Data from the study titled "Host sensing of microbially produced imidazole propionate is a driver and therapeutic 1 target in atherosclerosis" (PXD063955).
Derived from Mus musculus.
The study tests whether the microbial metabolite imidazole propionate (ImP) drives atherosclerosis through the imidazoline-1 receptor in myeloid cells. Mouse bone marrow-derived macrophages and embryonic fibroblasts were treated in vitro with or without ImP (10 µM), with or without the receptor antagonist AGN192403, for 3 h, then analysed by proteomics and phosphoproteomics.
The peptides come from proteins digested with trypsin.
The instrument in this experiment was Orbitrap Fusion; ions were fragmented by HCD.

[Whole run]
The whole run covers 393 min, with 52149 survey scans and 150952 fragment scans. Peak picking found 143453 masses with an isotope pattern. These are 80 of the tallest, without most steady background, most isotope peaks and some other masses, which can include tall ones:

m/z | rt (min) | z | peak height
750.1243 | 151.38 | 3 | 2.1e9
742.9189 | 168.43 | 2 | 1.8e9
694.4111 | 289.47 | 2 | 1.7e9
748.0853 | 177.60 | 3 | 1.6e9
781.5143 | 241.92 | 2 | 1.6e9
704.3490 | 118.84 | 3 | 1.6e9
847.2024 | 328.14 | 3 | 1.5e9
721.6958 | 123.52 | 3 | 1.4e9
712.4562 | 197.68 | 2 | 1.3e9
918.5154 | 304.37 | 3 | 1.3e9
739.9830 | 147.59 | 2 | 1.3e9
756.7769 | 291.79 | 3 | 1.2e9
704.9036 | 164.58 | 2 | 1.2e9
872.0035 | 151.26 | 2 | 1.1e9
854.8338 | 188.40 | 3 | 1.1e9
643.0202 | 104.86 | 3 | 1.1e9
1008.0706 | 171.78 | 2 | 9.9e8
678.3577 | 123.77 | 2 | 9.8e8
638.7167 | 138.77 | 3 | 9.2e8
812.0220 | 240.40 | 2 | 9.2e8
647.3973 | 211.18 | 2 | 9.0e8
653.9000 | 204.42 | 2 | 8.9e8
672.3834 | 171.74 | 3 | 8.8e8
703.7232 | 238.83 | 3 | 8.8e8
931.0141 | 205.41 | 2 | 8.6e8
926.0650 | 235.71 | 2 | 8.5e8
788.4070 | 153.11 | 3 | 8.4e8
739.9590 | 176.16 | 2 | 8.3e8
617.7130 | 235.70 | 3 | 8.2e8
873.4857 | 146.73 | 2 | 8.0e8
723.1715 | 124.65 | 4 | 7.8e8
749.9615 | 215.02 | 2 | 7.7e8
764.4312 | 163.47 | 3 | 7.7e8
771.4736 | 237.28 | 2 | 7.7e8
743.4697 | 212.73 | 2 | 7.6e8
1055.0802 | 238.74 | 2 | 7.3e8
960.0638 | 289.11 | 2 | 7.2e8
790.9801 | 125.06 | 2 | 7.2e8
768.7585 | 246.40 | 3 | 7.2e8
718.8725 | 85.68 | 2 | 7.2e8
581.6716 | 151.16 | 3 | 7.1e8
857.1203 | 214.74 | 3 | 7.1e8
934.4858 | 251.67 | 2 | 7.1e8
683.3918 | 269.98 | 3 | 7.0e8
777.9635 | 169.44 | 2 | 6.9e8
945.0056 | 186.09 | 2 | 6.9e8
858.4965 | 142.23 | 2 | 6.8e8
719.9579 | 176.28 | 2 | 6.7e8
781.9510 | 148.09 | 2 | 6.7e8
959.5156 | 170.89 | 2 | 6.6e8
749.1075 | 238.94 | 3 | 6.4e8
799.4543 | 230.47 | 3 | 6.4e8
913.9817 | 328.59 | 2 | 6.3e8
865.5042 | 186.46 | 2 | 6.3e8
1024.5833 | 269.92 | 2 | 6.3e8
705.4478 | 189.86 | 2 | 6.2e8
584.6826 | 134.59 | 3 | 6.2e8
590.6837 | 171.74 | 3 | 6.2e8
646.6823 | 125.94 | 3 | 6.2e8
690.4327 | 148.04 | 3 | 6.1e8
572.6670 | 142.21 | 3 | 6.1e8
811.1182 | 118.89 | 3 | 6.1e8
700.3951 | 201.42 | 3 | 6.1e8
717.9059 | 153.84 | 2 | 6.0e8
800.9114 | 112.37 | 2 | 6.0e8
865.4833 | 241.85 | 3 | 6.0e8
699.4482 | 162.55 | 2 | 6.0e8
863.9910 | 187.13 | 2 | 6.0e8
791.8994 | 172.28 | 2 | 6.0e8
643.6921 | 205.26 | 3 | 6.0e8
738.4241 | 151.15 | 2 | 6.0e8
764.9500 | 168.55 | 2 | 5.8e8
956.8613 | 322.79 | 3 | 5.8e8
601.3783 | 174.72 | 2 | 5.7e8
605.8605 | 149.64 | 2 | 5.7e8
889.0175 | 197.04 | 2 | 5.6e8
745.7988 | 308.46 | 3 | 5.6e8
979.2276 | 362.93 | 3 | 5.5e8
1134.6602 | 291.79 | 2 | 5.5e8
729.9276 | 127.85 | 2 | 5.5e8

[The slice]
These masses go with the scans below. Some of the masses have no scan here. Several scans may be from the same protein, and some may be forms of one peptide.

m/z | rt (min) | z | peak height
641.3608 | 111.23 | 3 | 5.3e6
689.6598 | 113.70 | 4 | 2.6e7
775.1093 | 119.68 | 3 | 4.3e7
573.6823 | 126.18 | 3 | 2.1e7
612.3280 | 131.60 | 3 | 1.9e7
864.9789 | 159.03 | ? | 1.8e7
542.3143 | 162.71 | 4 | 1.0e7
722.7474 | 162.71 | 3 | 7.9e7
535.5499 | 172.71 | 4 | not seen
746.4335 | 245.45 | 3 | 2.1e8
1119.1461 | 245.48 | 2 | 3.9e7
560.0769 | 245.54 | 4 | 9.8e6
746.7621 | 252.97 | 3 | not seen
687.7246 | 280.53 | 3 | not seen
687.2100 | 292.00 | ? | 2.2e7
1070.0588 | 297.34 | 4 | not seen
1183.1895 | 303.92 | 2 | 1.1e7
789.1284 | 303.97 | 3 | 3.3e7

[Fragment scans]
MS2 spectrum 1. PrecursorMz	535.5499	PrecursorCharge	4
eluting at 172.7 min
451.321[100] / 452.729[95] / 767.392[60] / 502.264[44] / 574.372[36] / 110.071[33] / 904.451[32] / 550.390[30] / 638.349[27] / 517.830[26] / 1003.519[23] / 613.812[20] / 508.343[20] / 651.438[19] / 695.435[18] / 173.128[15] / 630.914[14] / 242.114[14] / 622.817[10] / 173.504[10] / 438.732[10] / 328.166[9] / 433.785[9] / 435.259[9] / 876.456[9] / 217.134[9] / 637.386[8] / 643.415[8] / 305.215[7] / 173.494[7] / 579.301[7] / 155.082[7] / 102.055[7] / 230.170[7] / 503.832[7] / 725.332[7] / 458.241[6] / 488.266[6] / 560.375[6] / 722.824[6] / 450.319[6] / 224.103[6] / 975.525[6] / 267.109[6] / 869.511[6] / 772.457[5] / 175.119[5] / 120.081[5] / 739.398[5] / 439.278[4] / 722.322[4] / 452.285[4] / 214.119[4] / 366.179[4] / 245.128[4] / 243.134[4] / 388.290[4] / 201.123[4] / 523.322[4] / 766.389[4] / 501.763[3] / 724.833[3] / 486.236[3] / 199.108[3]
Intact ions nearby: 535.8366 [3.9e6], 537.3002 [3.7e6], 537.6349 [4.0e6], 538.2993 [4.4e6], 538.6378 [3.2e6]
Annotation: y1 +K[TMTpro] = 451.321; y2 +V = 550.390; y3 +T = 651.438; b1 +[TMTpro]-F = 452.285; b2 +A = 523.322; b3 +D = 638.349; b4 +E = 767.392; b5 +H = 904.451; b5 2+ = 452.729; b6 +V = 1003.519; b6 2+ = 502.264; b8 2+ +PG = 579.301; b9 2+ +S = 622.817; y5-H2O 2+ = 439.278; b9-H2O 2+ = 613.812; a4 = 739.398; a5 = 876.456; a6 = 975.525; internal PG = 155.082; internal TV-CO = 173.128; internal TV = 201.123; internal PF-CO = 217.134; internal PGS-H2O = 224.103; internal PGS = 242.114; internal PF = 245.128; internal EH = 267.109; internal EHV = 366.179; internal PGSPF = 486.236; imm E = 102.055; imm H = 110.071; imm F = 120.081; whole tag = 305.215
Peptide candidates:
1. [TMTpro]-FADEHVPGSPFTVK[TMTpro] (secure, 99%)

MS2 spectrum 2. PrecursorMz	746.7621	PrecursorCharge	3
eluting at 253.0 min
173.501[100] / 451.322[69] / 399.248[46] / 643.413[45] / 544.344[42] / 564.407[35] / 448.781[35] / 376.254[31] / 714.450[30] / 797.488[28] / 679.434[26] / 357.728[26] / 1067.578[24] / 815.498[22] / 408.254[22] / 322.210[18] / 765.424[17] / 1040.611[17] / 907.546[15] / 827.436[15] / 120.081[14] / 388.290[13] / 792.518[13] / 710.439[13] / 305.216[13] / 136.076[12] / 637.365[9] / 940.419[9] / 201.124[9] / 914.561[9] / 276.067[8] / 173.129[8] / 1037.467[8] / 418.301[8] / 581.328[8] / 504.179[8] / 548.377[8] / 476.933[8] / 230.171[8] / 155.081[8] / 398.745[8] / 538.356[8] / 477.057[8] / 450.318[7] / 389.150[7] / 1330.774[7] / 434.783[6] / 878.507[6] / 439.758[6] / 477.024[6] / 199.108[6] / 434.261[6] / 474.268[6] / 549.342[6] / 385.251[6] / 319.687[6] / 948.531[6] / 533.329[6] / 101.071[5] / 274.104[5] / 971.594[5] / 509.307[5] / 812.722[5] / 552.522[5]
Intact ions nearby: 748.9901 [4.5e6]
Annotation: y1 +K[TMTpro] = 451.322; y2 +L = 564.407; y3 +N[Deamidated] = 679.434; y4 +L = 792.518; y5 +D = 907.546; y6 +C[Carbamidomethyl] = 1067.578; b1 +[TMTpro]-A = 376.254; b3 +PA = 544.344; b4 +V = 643.413; b5 +A = 714.450; b6 +T = 815.498; b7 +V = 914.561; b8 +G = 971.594; b6-H2O = 797.488; b9-H2O = 1040.611; internal TV-CO = 173.129; internal TV = 201.124; internal C[Carbamidomethyl]D = 276.067; internal IC[Carbamidomethyl]D = 389.150; internal C[Carbamidomethyl]DLN[Deamidated] = 504.179; whole tag = 305.216
Peptide candidates:
1. [TMTpro]-APAVATVGSIC[Carbamidomethyl]DLN[Deamidated]LK[TMTpro] (secure, 99%)

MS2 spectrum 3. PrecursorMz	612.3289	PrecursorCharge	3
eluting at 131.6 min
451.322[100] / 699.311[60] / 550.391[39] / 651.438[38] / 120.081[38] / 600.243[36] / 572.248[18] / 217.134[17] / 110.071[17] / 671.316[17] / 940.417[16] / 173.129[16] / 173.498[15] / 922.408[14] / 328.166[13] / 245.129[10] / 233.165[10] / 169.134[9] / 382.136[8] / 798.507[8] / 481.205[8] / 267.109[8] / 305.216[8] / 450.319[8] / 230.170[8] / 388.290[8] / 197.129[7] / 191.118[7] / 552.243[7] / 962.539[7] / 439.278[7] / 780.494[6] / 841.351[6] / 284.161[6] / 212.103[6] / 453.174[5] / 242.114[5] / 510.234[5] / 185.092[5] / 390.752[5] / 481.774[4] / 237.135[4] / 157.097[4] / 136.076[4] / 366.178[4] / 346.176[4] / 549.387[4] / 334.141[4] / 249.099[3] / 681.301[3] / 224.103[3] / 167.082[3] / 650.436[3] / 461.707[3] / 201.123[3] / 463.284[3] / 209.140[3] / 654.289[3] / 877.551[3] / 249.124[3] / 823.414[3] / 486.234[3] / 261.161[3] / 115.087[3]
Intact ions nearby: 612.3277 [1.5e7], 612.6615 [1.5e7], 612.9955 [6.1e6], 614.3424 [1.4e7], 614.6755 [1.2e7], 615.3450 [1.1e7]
Against scan 1, this peptide measures about 304.21 Da lighter. Recurring here: that scan's y1, y2 and y3. Moved by the same mass: that scan's b3 to 334.141, b5 to 600.243, b6 to 699.311.
Annotation: y1 +K[TMTpro] = 451.322; y2 +V = 550.391; y3 +T = 651.438; y4 +F = 798.507; b3 +FAD = 334.141; b5 +EH = 600.243; b6 +V = 699.311; b9 +PGS = 940.417; y4-H2O = 780.494; y4-H2O 2+ = 390.752; y5-H2O = 877.551; y5-H2O 2+ = 439.278; b6-H2O = 681.301; b9-H2O = 922.408; b9-H2O 2+ = 461.707; b10-H2O 2+ = 510.234; a2 = 191.118; a5 = 572.248; a6 = 671.316; internal SP-CO = 157.097; internal SP-H2O = 167.082; internal VP-CO = 169.134; internal TV-CO = 173.129; internal SP = 185.092; internal VP = 197.129; internal TV = 201.123; internal HV-CO = 209.140; internal PF-CO = 217.134; internal PGS-H2O = 224.103; internal HV = 237.135; internal PGS = 242.114; internal PF = 245.129; internal EH-H2O = 249.099; internal FT = 249.124; internal EH = 267.109; internal PFT-H2O = 328.166; internal PFT = 346.176; internal EHV = 366.178; internal DEH = 382.136; internal ADEH = 453.174; internal DEHV = 481.205; internal PGSPF = 486.234; imm H = 110.071; imm F = 120.081; whole tag = 305.216
Peptide candidates:
1. FADEHVPGSPFTVK[TMTpro] (secure, 99%)

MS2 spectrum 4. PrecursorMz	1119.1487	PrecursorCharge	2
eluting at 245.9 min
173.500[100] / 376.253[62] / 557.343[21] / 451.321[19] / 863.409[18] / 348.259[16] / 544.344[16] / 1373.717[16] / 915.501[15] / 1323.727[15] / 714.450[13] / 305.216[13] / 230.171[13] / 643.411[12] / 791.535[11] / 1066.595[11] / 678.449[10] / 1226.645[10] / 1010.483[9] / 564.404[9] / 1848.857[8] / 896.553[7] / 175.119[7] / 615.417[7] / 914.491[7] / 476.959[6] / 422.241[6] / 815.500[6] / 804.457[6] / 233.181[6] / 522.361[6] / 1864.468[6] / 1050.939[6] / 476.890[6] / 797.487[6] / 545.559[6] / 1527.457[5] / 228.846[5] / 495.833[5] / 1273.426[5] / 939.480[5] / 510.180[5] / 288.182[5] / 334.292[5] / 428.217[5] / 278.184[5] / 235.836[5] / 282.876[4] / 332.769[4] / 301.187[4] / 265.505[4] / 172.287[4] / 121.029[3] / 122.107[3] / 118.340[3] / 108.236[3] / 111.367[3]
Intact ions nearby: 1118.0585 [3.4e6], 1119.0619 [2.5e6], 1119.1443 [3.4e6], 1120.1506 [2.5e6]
Compared with scan 2, the neutral mass is about 0.98 Da lighter. Shared peaks include that scan's b1, b3, b4, b5, b6, y1 and y2. Shifted by that mass: scan 2's y3 to 678.449, y4 to 791.535, y6 to 1066.595.
Annotation: y1 +K[TMTpro] = 451.321; y2 +L = 564.404; y3 +N = 678.449; y4 +L = 791.535; y6 +C[Carbamidomethyl]D = 1066.595; y9 +GSI = 1323.727; b1 +[TMTpro]-A = 376.253; b3 +PA = 544.344; b4 +V = 643.411; b5 +A = 714.450; b6 +T = 815.500; b6-H2O = 797.487; b7-H2O = 896.553; a1 = 348.259; a4 = 615.417; whole tag = 305.216
Peptide candidates:
1. [TMTpro]-APAVATVGSIC[Carbamidomethyl]DLNLK[TMTpro] (secure, 99%)
Another precursor seems to contribute: [TMTpro]-GEEQDFPVDLEDTIAPR (2+, m/z 1118.06): y1 = 175.119; y5 = 557.343; b5 = 863.409; y8 = 914.491; b6 = 1010.483

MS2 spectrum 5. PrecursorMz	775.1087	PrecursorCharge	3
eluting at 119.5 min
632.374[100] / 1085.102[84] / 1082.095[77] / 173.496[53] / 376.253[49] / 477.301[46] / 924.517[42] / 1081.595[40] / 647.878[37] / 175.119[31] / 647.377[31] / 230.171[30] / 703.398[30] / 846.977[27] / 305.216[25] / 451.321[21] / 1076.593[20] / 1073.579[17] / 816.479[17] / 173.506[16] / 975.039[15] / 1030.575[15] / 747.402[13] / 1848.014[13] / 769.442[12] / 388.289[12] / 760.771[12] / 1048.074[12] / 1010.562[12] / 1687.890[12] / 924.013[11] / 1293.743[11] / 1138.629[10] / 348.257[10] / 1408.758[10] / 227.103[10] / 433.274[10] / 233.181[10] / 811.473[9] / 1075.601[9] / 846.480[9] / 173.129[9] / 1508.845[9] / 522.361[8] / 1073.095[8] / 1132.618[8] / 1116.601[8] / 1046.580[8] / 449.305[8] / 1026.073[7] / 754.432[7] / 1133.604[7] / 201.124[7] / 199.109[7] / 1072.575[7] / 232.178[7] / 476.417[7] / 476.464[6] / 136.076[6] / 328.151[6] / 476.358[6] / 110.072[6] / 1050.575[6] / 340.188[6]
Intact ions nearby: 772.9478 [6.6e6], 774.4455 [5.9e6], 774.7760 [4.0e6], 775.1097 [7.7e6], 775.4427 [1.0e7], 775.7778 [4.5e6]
Annotation: y1 +R = 175.119; y6 = 632.374; y7 +D = 747.402; y9 +NK[TMTpro] = 1293.743; y9 2+ = 647.377; y10 +D = 1408.758; y11 2+ +V = 754.432; y14 2+ +PEI = 924.013; b1 +[TMTpro]-A = 376.253; b2 +T = 477.301; b4 +PE = 703.398; b5 +I = 816.479; b7 +VD = 1030.575; b10 2+ +NK[TMTpro]D = 846.480; b13 2+ +GTV = 975.039; a1 = 348.257; a2 = 449.305; precursor-NH3 3+ = 769.442; internal TPE = 328.151; internal PEI = 340.188; whole tag = 305.216; y9 2+ iso1 = 647.878
Peptide candidates:
1. [TMTpro]-ATPEIVDNK[TMTpro]DGTVTVR (secure, 99%)

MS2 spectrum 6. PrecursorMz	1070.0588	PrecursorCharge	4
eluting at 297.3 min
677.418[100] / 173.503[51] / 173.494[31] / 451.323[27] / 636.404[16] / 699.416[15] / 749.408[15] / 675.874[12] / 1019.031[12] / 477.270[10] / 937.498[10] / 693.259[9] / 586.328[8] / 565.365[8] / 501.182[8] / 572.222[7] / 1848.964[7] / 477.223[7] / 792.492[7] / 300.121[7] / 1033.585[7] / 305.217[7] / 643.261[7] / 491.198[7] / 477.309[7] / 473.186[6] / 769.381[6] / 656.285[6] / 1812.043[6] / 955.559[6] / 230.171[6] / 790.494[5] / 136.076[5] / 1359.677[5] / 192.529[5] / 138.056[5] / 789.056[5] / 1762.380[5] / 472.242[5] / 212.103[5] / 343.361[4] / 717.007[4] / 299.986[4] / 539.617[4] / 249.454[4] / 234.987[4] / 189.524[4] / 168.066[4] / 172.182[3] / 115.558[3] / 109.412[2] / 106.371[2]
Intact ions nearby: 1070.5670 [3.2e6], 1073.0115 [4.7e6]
Annotation: y1 +K[TMTpro] = 451.323; y2 +N = 565.365; y3 +A = 636.404; y5 +GV = 792.492; y6 +Y = 955.559; b3 +[TMTpro]-GSH = 586.328; b4 +I = 699.416; b10 2+ = 675.874; b11 2+ +F = 749.408; b14 2+ +YVN = 937.498; b15 2+ +Y = 1019.031; b23-H2O 2+ = 1359.677; internal GPG = 212.103; imm Y = 136.076; whole tag = 305.217
Peptide candidates:
1. [TMTpro]-GSHIPESPLQFYVNYPNSGSVSAYGPGLVYGVANK[TMTpro] (probable, 90%)

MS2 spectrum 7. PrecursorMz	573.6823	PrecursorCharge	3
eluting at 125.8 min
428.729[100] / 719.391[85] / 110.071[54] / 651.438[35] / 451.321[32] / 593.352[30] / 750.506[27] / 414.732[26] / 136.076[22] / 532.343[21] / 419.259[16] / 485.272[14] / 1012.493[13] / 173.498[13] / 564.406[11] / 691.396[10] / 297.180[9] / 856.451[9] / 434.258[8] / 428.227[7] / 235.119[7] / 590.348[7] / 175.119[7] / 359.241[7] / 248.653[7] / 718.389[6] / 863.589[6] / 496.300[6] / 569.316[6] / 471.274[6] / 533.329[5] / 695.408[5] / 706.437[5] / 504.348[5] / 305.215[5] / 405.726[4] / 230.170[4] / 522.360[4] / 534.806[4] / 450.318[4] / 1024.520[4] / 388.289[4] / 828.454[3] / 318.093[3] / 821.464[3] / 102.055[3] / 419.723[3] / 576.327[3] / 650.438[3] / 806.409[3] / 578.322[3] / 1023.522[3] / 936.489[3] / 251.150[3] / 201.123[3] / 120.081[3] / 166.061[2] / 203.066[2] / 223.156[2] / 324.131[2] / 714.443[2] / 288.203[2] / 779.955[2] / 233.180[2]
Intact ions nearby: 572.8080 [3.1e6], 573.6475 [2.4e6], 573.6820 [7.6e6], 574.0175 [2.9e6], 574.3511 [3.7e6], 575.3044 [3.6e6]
Annotation: y1 +K[TMTpro] = 451.321; y2 +I = 564.406; y3 +S = 651.438; y4 +V = 750.506; y5 +L = 863.589; b1 +[TMTpro]-E = 434.258; b2 +V = 533.329; b3 +G = 590.348; b4 +E = 719.391; b5 +H = 856.451; b5 2+ = 428.729; b6 2+ +L = 485.272; b7 2+ +V = 534.806; b8 2+ +S = 578.322; b5-H2O 2+ = 419.723; b8-H2O 2+ = 569.316; a4 = 691.396; a5 = 828.454; internal SI = 201.123; internal HL-CO = 223.156; internal HL = 251.150; internal GEH = 324.131; imm E = 102.055; imm H = 110.071; whole tag = 305.215
Peptide candidates:
1. [TMTpro]-EVGEHLVSIK[TMTpro] (secure, 99%)
Another precursor seems to contribute: [TMTpro]-NLYSDDIPHALR (3+, m/z 573.31): y1 = 175.119; y2 = 288.203; y3 = 359.241; y4 = 496.300; b2 = 532.343; y5 = 593.352; b3 = 695.408; y6 = 706.437; y7 = 821.464; y8 = 936.489; b6 = 1012.493; y9 = 1023.522

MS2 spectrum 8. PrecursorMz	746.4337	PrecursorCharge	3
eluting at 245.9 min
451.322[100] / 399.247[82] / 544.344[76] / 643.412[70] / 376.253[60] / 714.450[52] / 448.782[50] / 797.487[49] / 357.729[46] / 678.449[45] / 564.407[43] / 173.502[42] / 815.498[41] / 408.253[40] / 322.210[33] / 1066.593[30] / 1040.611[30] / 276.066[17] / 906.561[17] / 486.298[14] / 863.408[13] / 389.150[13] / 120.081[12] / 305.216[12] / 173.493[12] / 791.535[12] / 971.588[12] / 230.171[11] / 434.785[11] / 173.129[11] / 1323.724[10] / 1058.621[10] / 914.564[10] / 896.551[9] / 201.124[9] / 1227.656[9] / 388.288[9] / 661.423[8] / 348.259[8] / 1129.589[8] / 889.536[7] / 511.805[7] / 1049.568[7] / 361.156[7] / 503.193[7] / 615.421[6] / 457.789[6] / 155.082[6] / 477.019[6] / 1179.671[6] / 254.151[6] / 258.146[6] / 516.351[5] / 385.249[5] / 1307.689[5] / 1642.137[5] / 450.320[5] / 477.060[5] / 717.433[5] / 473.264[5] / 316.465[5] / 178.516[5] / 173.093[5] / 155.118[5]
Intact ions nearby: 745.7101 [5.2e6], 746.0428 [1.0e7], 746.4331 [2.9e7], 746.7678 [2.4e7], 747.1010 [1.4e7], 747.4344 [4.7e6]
The same neutral mass as scan 4, at another charge and at about the same time. Recurring here: that scan's b5, b6, y1, y2, y3, y4, y6 and y9.
Annotation: y1 +K[TMTpro] = 451.322; y2 +L = 564.407; y3 +N = 678.449; y4 +L = 791.535; y5 +D = 906.561; y6 +C[Carbamidomethyl] = 1066.593; y7 +I = 1179.671; y9 +GS = 1323.724; b1 +[TMTpro]-A = 376.253; b3 +PA = 544.344; b4 +V = 643.412; b5 +A = 714.450; b6 +T = 815.498; b7 +V = 914.564; b8 +G = 971.588; b9 +S = 1058.621; y3-NH3 = 661.423; y5-NH3 = 889.536; y6-NH3 = 1049.568; b6-H2O = 797.487; b7-H2O = 896.551; b9-H2O = 1040.611; a1 = 348.259; a3 = 516.351; a4 = 615.421; internal AT-H2O = 155.082; internal AT = 173.093; internal TV-CO = 173.129; internal TV = 201.124; internal TVG = 258.146; internal C[Carbamidomethyl]D = 276.066; internal SIC[Carbamidomethyl] = 361.156; internal IC[Carbamidomethyl]D = 389.150; internal C[Carbamidomethyl]DLN = 503.193; whole tag = 305.216
Peptide candidates:
1. [TMTpro]-APAVATVGSIC[Carbamidomethyl]DLNLK[TMTpro] (secure, 99%)

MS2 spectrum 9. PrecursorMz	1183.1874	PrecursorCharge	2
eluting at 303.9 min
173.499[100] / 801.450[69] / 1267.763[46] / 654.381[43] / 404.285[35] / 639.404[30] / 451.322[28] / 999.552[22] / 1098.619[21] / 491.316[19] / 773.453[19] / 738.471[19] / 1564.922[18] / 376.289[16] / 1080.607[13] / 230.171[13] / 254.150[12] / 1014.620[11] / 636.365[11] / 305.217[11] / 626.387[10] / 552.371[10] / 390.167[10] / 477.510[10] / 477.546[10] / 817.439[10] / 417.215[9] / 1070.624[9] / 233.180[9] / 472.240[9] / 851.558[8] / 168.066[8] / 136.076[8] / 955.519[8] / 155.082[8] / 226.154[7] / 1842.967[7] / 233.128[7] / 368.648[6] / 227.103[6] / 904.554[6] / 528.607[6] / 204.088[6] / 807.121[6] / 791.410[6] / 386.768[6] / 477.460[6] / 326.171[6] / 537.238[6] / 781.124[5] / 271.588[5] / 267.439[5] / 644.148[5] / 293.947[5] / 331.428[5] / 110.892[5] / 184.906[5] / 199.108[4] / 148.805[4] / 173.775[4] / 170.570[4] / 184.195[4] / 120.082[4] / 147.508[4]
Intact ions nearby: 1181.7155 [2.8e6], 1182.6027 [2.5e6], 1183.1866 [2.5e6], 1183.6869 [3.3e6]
Annotation: y1 +K[TMTpro] = 451.322; y2 +T = 552.371; y3 +S = 639.404; y4 +V = 738.471; y5 +I = 851.558; y6 +Y = 1014.620; y9 +PGV = 1267.763; y12 +PTV = 1564.922; b1 +[TMTpro]-V = 404.285; b2 +S = 491.316; b3 +Y = 654.381; b4 +F = 801.450; b6 +PT = 999.552; b7 +V = 1098.619; b3-H2O = 636.365; b7-H2O = 1080.607; a1 = 376.289; a3 = 626.387; a4 = 773.453; a7 = 1070.624; internal PG = 155.082; internal PT = 199.108; internal VPG = 254.150; internal PGVY = 417.215; imm F = 120.082; imm Y = 136.076; whole tag = 305.217
Peptide candidates:
1. [TMTpro]-VSYFPTVPGVYIVSTK[TMTpro] (secure, 99%)

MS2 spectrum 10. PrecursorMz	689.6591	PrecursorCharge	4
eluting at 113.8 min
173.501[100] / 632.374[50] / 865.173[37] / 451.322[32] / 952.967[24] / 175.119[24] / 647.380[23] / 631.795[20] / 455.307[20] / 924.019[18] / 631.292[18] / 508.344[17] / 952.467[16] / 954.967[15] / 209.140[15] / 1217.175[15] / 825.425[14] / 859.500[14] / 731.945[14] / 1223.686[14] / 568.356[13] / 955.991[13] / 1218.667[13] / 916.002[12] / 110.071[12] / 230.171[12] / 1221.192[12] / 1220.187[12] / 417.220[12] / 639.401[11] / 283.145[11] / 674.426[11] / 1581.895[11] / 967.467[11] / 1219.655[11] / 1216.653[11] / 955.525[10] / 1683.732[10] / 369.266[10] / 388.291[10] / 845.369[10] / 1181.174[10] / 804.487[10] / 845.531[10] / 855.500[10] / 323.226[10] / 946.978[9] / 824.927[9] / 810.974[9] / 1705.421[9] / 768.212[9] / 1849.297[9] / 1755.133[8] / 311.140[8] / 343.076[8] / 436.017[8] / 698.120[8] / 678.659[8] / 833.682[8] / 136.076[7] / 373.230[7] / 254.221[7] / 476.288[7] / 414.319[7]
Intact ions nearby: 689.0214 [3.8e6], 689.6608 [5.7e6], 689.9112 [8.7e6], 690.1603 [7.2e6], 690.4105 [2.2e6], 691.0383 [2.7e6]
Compared with scan 5, the neutral mass is about 432.30 Da heavier. The peaks in common include that scan's y1, y6, y9 2+ and y14 2+.
Annotation: y1 +R = 175.119; y6 = 632.374; y9 2+ +NK[TMTpro]D = 647.380; y12 2+ +IVD = 810.974; y14 2+ +PE = 924.019; b1 2+ +[TMTpro]-K[TMTpro] = 369.266; b3 2+ +AT = 455.307; b5 2+ +PE = 568.356; b7 2+ +IV = 674.426; b8 2+ +D = 731.945
Peptide candidates:
1. [TMTpro]-K[TMTpro]ATPEIVDNK[TMTpro]DGTVTVR (probable, 90%)

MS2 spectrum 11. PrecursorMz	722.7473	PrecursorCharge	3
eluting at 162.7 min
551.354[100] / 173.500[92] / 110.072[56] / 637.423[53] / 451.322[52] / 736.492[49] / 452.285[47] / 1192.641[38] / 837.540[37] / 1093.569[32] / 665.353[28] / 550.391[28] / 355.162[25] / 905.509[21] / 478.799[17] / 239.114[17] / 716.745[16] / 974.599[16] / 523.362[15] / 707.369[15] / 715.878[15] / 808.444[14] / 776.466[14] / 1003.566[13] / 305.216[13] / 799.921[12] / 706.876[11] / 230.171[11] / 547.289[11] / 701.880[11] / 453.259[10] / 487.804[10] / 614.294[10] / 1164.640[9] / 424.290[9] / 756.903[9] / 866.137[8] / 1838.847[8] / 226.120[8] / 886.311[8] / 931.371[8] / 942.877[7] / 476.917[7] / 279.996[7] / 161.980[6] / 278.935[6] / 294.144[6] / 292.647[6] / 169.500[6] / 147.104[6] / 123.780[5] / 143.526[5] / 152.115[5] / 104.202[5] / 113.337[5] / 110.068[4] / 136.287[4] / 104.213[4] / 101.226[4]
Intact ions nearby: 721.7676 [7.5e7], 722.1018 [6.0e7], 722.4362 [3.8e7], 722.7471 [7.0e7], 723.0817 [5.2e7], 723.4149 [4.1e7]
Annotation: y1 +K[TMTpro] = 451.322; y2 +V = 550.391; y3 +S = 637.423; y4 +V = 736.492; y5 +T = 837.540; y6 +H = 974.599; y6 2+ = 487.804; y12 2+ = 808.444; b1 +[TMTpro]-F = 452.285; b2 +V = 551.354; b4 +PQ = 776.466; b5 +E = 905.509; b7 +MG = 1093.569; b8 +V = 1192.641; b9 2+ +H = 665.353; b10 2+ +T = 715.878; y6-H2O 2+ = 478.799; b10-H2O 2+ = 706.876; b10-NH3 2+ = 707.369; b11-NH3 2+ = 756.903; b12-H2O 2+ = 799.921; a1 = 424.290; a2 = 523.362; a8 = 1164.640; precursor-H2O 3+ = 716.745; internal PQ = 226.120; internal HT = 239.114; internal PQE = 355.162; imm H = 110.072; whole tag = 305.216
Peptide candidates:
1. [TMTpro]-FVPQEMGVHTVSVK[TMTpro] (secure, 99%)

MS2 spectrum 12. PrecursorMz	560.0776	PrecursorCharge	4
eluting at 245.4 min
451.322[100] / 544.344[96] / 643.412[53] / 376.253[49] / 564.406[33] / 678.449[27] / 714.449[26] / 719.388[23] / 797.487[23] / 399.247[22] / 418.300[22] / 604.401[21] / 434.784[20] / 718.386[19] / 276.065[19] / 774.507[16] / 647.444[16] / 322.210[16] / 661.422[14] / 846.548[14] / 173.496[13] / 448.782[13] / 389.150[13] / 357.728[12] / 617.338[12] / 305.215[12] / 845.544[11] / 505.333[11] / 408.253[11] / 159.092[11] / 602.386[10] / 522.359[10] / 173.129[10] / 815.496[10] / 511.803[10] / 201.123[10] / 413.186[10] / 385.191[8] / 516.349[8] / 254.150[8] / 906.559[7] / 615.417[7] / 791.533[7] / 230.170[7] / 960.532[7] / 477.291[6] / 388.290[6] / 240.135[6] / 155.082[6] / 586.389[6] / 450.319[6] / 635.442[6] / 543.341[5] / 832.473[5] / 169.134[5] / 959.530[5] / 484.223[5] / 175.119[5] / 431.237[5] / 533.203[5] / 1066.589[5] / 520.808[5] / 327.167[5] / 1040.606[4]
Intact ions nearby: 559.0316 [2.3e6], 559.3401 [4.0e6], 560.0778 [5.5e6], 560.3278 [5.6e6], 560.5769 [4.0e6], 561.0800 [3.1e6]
The same neutral mass as scan 4, in a different charge state. The peaks in common include that scan's b4, b5, b6, y1, y2, y3, y4 and y6.
Annotation: y1 +K[TMTpro] = 451.322; y2 +L = 564.406; y3 +N = 678.449; y4 +L = 791.533; y5 +D = 906.559; y6 +C[Carbamidomethyl] = 1066.589; b1 +[TMTpro]-A = 376.253; b3 +PA = 544.344; b4 +V = 643.412; b5 +A = 714.449; b6 +T = 815.496; y3-NH3 = 661.422; y4-NH3 = 774.507; b6-H2O = 797.487; b9-H2O = 1040.606; a3 = 516.349; a4 = 615.417; internal TV-CO = 173.129; internal TV = 201.123; internal C[Carbamidomethyl]D = 276.065; internal IC[Carbamidomethyl]D = 389.150; whole tag = 305.215
Peptide candidates:
1. [TMTpro]-APAVATVGSIC[Carbamidomethyl]DLNLK[TMTpro] (secure, 99%)
Another precursor seems to contribute: [TMTpro]-LSVLGAITSVQQR (3+, m/z 559.34): y1 = 175.119; y3 = 431.237; b2 = 505.333; b3 = 604.401; y5 = 617.338; y6 = 718.386; b6 = 845.544; y9 = 959.530

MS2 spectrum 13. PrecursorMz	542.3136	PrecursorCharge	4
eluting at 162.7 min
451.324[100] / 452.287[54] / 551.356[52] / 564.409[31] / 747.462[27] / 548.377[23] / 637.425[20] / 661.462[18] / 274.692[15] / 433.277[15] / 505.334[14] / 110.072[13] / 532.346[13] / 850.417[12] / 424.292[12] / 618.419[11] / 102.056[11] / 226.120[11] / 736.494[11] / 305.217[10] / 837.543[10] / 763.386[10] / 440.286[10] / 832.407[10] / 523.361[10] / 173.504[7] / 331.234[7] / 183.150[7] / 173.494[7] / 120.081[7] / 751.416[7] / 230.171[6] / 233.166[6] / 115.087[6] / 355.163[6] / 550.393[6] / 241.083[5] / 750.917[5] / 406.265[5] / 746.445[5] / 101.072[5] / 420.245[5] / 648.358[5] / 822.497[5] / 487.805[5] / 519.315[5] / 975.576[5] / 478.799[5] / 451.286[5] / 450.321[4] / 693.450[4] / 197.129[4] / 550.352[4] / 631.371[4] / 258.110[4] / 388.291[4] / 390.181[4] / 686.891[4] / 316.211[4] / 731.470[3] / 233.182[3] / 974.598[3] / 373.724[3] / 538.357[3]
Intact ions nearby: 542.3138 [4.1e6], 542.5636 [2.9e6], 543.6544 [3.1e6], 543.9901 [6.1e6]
The same neutral mass as scan 11, at another charge and at about the same time. The peaks in common include that scan's b2, y1, y2, y3, y4, y5, y6 and y6 2+.
Annotation: y1 +K[TMTpro] = 451.324; y2 +V = 550.393; y3 +S = 637.425; y4 +V = 736.494; y5 +T = 837.543; y6 +H = 974.598; y6 2+ = 487.805; y9 2+ +MGV = 631.371; b1 +[TMTpro]-F = 452.287; b2 +V = 551.356; y6-H2O 2+ = 478.799; y10-H2O 2+ = 686.891; y11-H2O 2+ = 750.917; y11-NH3 2+ = 751.416; a1 = 424.292; a2 = 523.361; internal VP = 197.129; internal PQ = 226.120; internal QE = 258.110; internal PQE = 355.163; imm Q = 101.072; imm E = 102.056; imm H = 110.072; imm F = 120.081; whole tag = 305.217
Peptide candidates:
1. [TMTpro]-FVPQEMGVHTVSVK[TMTpro] (secure, 99%)
Another precursor seems to contribute: [TMTpro]-DVEDSLPIK[TMTpro] (3+, m/z 541.98): b2 = 519.315; y2 = 564.409; b3 = 648.358; y3 = 661.462; b4 = 763.386; b5 = 850.417

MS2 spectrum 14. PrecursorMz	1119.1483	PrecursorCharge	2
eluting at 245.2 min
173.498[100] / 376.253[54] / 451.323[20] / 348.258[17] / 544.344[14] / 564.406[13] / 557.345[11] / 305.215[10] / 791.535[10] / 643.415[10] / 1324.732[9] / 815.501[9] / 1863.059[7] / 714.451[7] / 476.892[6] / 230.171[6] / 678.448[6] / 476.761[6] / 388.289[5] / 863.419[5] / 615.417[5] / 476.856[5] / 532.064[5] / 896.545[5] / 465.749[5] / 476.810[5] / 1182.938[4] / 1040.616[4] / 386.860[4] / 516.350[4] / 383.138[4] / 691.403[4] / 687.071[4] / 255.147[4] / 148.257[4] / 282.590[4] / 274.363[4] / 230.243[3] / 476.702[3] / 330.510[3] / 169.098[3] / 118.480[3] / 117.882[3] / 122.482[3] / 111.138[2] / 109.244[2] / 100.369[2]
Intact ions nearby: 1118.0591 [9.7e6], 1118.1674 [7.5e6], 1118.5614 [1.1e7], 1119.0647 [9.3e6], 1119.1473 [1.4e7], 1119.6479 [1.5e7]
Same neutral mass as scan 12, in a different charge state and at about the same time. Shared peaks include that scan's b3, b4, b5, b6, y1, y2, y3 and y4.
Annotation: y1 +K[TMTpro] = 451.323; y2 +L = 564.406; y3 +N = 678.448; y4 +L = 791.535; b1 +[TMTpro]-A = 376.253; b3 +PA = 544.344; b4 +V = 643.415; b5 +A = 714.451; b6 +T = 815.501; b9-H2O = 1040.616; a1 = 348.258; a3 = 516.350; a4 = 615.417; internal PA = 169.098; whole tag = 305.215
Peptide candidates:
1. [TMTpro]-APAVATVGSIC[Carbamidomethyl]DLNLK[TMTpro] (secure, 99%)

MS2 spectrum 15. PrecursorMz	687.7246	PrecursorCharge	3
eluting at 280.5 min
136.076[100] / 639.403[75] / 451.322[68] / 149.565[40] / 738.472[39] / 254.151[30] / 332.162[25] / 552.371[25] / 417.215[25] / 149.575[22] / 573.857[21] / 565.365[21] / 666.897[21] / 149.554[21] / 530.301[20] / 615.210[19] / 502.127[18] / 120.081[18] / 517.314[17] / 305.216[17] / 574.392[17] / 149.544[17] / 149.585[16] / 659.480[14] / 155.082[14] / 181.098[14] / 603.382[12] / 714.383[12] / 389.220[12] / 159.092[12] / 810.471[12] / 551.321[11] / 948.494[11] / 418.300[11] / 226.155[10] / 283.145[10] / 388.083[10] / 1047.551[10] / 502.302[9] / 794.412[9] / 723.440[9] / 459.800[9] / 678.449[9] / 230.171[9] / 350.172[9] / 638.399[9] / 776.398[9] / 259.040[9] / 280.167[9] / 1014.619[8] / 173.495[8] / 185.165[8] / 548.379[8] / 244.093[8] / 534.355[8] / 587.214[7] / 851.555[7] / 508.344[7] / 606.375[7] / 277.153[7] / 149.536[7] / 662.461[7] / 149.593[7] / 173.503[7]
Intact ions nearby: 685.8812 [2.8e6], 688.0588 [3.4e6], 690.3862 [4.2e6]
Against scan 9, this peptide measures about 304.21 Da lighter. Shared peaks include scan 9's y1, y2, y3, y4, y5 and y6. Moved by the same mass: scan 9's b3 to 350.172, b7 to 794.412.
Annotation: y1 +K[TMTpro] = 451.322; y2 +T = 552.371; y3 +S = 639.403; y4 +V = 738.472; y5 +I = 851.555; y6 +Y = 1014.619; b3 +VSY = 350.172; b7 = 794.412; b9 +PG = 948.494; b10 +V = 1047.551; y2-H2O = 534.355; b3-H2O = 332.162; b7-H2O = 776.398; internal VPG = 254.151; internal PGVY = 417.215; internal PGVYI = 530.301; internal PTVPGV = 551.321; imm F = 120.081; imm Y = 136.076; whole tag = 305.216
Peptide candidates:
1. VSYFPTVPGVYIVSTK[TMTpro] (secure, 99%)

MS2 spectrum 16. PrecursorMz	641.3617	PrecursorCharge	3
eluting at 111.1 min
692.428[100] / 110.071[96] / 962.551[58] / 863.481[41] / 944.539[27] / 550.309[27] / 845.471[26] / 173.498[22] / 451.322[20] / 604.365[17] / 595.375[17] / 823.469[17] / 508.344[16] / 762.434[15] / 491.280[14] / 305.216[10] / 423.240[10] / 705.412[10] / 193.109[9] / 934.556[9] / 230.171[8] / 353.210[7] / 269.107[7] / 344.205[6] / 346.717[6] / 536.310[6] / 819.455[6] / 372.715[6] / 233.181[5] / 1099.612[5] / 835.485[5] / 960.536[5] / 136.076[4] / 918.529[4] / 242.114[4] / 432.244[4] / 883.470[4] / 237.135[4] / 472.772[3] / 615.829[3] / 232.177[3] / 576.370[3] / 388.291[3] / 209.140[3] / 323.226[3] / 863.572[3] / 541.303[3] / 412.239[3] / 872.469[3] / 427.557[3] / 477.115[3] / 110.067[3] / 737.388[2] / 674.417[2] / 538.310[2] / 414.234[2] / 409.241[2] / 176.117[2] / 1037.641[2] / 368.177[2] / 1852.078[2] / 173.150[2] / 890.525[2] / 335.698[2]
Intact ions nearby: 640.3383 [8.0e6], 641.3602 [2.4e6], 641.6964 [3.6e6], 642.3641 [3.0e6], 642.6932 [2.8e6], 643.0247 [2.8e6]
Annotation: y1 +K[TMTpro] = 451.322; y2 +G = 508.344; y3 +S = 595.375; y4 +P = 692.428; y4 2+ = 346.717; y5 +M = 823.469; y5 2+ = 412.239; y6 +H = 960.536; b2 +[TMTpro]-GE = 491.280; b3 +I = 604.365; b4 +T = 705.412; b5 +G = 762.434; b6 +T = 863.481; b7 +V = 962.551; b8 +H = 1099.612; b8 2+ = 550.309; b9 2+ +M = 615.829; y4-H2O = 674.417; b6-H2O = 845.471; b7-H2O = 944.539; b8-H2O 2+ = 541.303; a3 = 576.370; a6 = 835.485; a7 = 934.556; internal VH-CO = 209.140; internal VH = 237.135; internal PSG = 242.114; internal HM = 269.107; internal VHM = 368.177; imm H = 110.071; whole tag = 305.216
Peptide candidates:
1. [TMTpro]-GEITGTVHMPSGK[TMTpro] (secure, 99%)

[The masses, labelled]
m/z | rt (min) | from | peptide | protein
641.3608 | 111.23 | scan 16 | [TMTpro]-GEITGTVHMPSGK[TMTpro] | Flnb
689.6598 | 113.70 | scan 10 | [TMTpro]-K[TMTpro]ATPEIVDNK[TMTpro]DGTVTVR | Flnb
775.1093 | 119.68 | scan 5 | [TMTpro]-ATPEIVDNK[TMTpro]DGTVTVR | Flnb
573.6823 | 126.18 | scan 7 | [TMTpro]-EVGEHLVSIK[TMTpro] | Flnb
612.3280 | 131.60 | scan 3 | FADEHVPGSPFTVK[TMTpro] | Flnb
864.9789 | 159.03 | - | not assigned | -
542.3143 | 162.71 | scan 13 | [TMTpro]-FVPQEMGVHTVSVK[TMTpro] | Flnb
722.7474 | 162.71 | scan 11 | [TMTpro]-FVPQEMGVHTVSVK[TMTpro] | Flnb
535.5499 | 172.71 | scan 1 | [TMTpro]-FADEHVPGSPFTVK[TMTpro] | Flnb
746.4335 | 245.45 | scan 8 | [TMTpro]-APAVATVGSIC[Carbamidomethyl]DLNLK[TMTpro] | Flnb
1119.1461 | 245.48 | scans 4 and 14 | [TMTpro]-APAVATVGSIC[Carbamidomethyl]DLNLK[TMTpro] | Flnb
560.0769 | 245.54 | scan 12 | [TMTpro]-APAVATVGSIC[Carbamidomethyl]DLNLK[TMTpro] | Flnb
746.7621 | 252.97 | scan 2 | [TMTpro]-APAVATVGSIC[Carbamidomethyl]DLN[Deamidated]LK[TMTpro] | Flnb
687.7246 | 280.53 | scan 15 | VSYFPTVPGVYIVSTK[TMTpro] | Flnb
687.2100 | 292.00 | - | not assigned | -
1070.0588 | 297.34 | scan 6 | [TMTpro]-GSHIPESPLQFYVNYPNSGSVSAYGPGLVYGVANK[TMTpro] | Flnb
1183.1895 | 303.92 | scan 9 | [TMTpro]-VSYFPTVPGVYIVSTK[TMTpro] | Flnb
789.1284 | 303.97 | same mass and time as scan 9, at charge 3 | [TMTpro]-VSYFPTVPGVYIVSTK[TMTpro] | Flnb

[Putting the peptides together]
- Scans 1, 2, 3, 4, 5, 6, 7, 8, 9, 10, 11, 12, 13, 14, 15 and 16: 9 peptides of Filamin-B (Flnb, Q80X90). These scans cover residues 1758-1787, 1804-1838, 1970-1979, 2059-2088, 2105-2120 and 2157-2170 of its 2602 residues.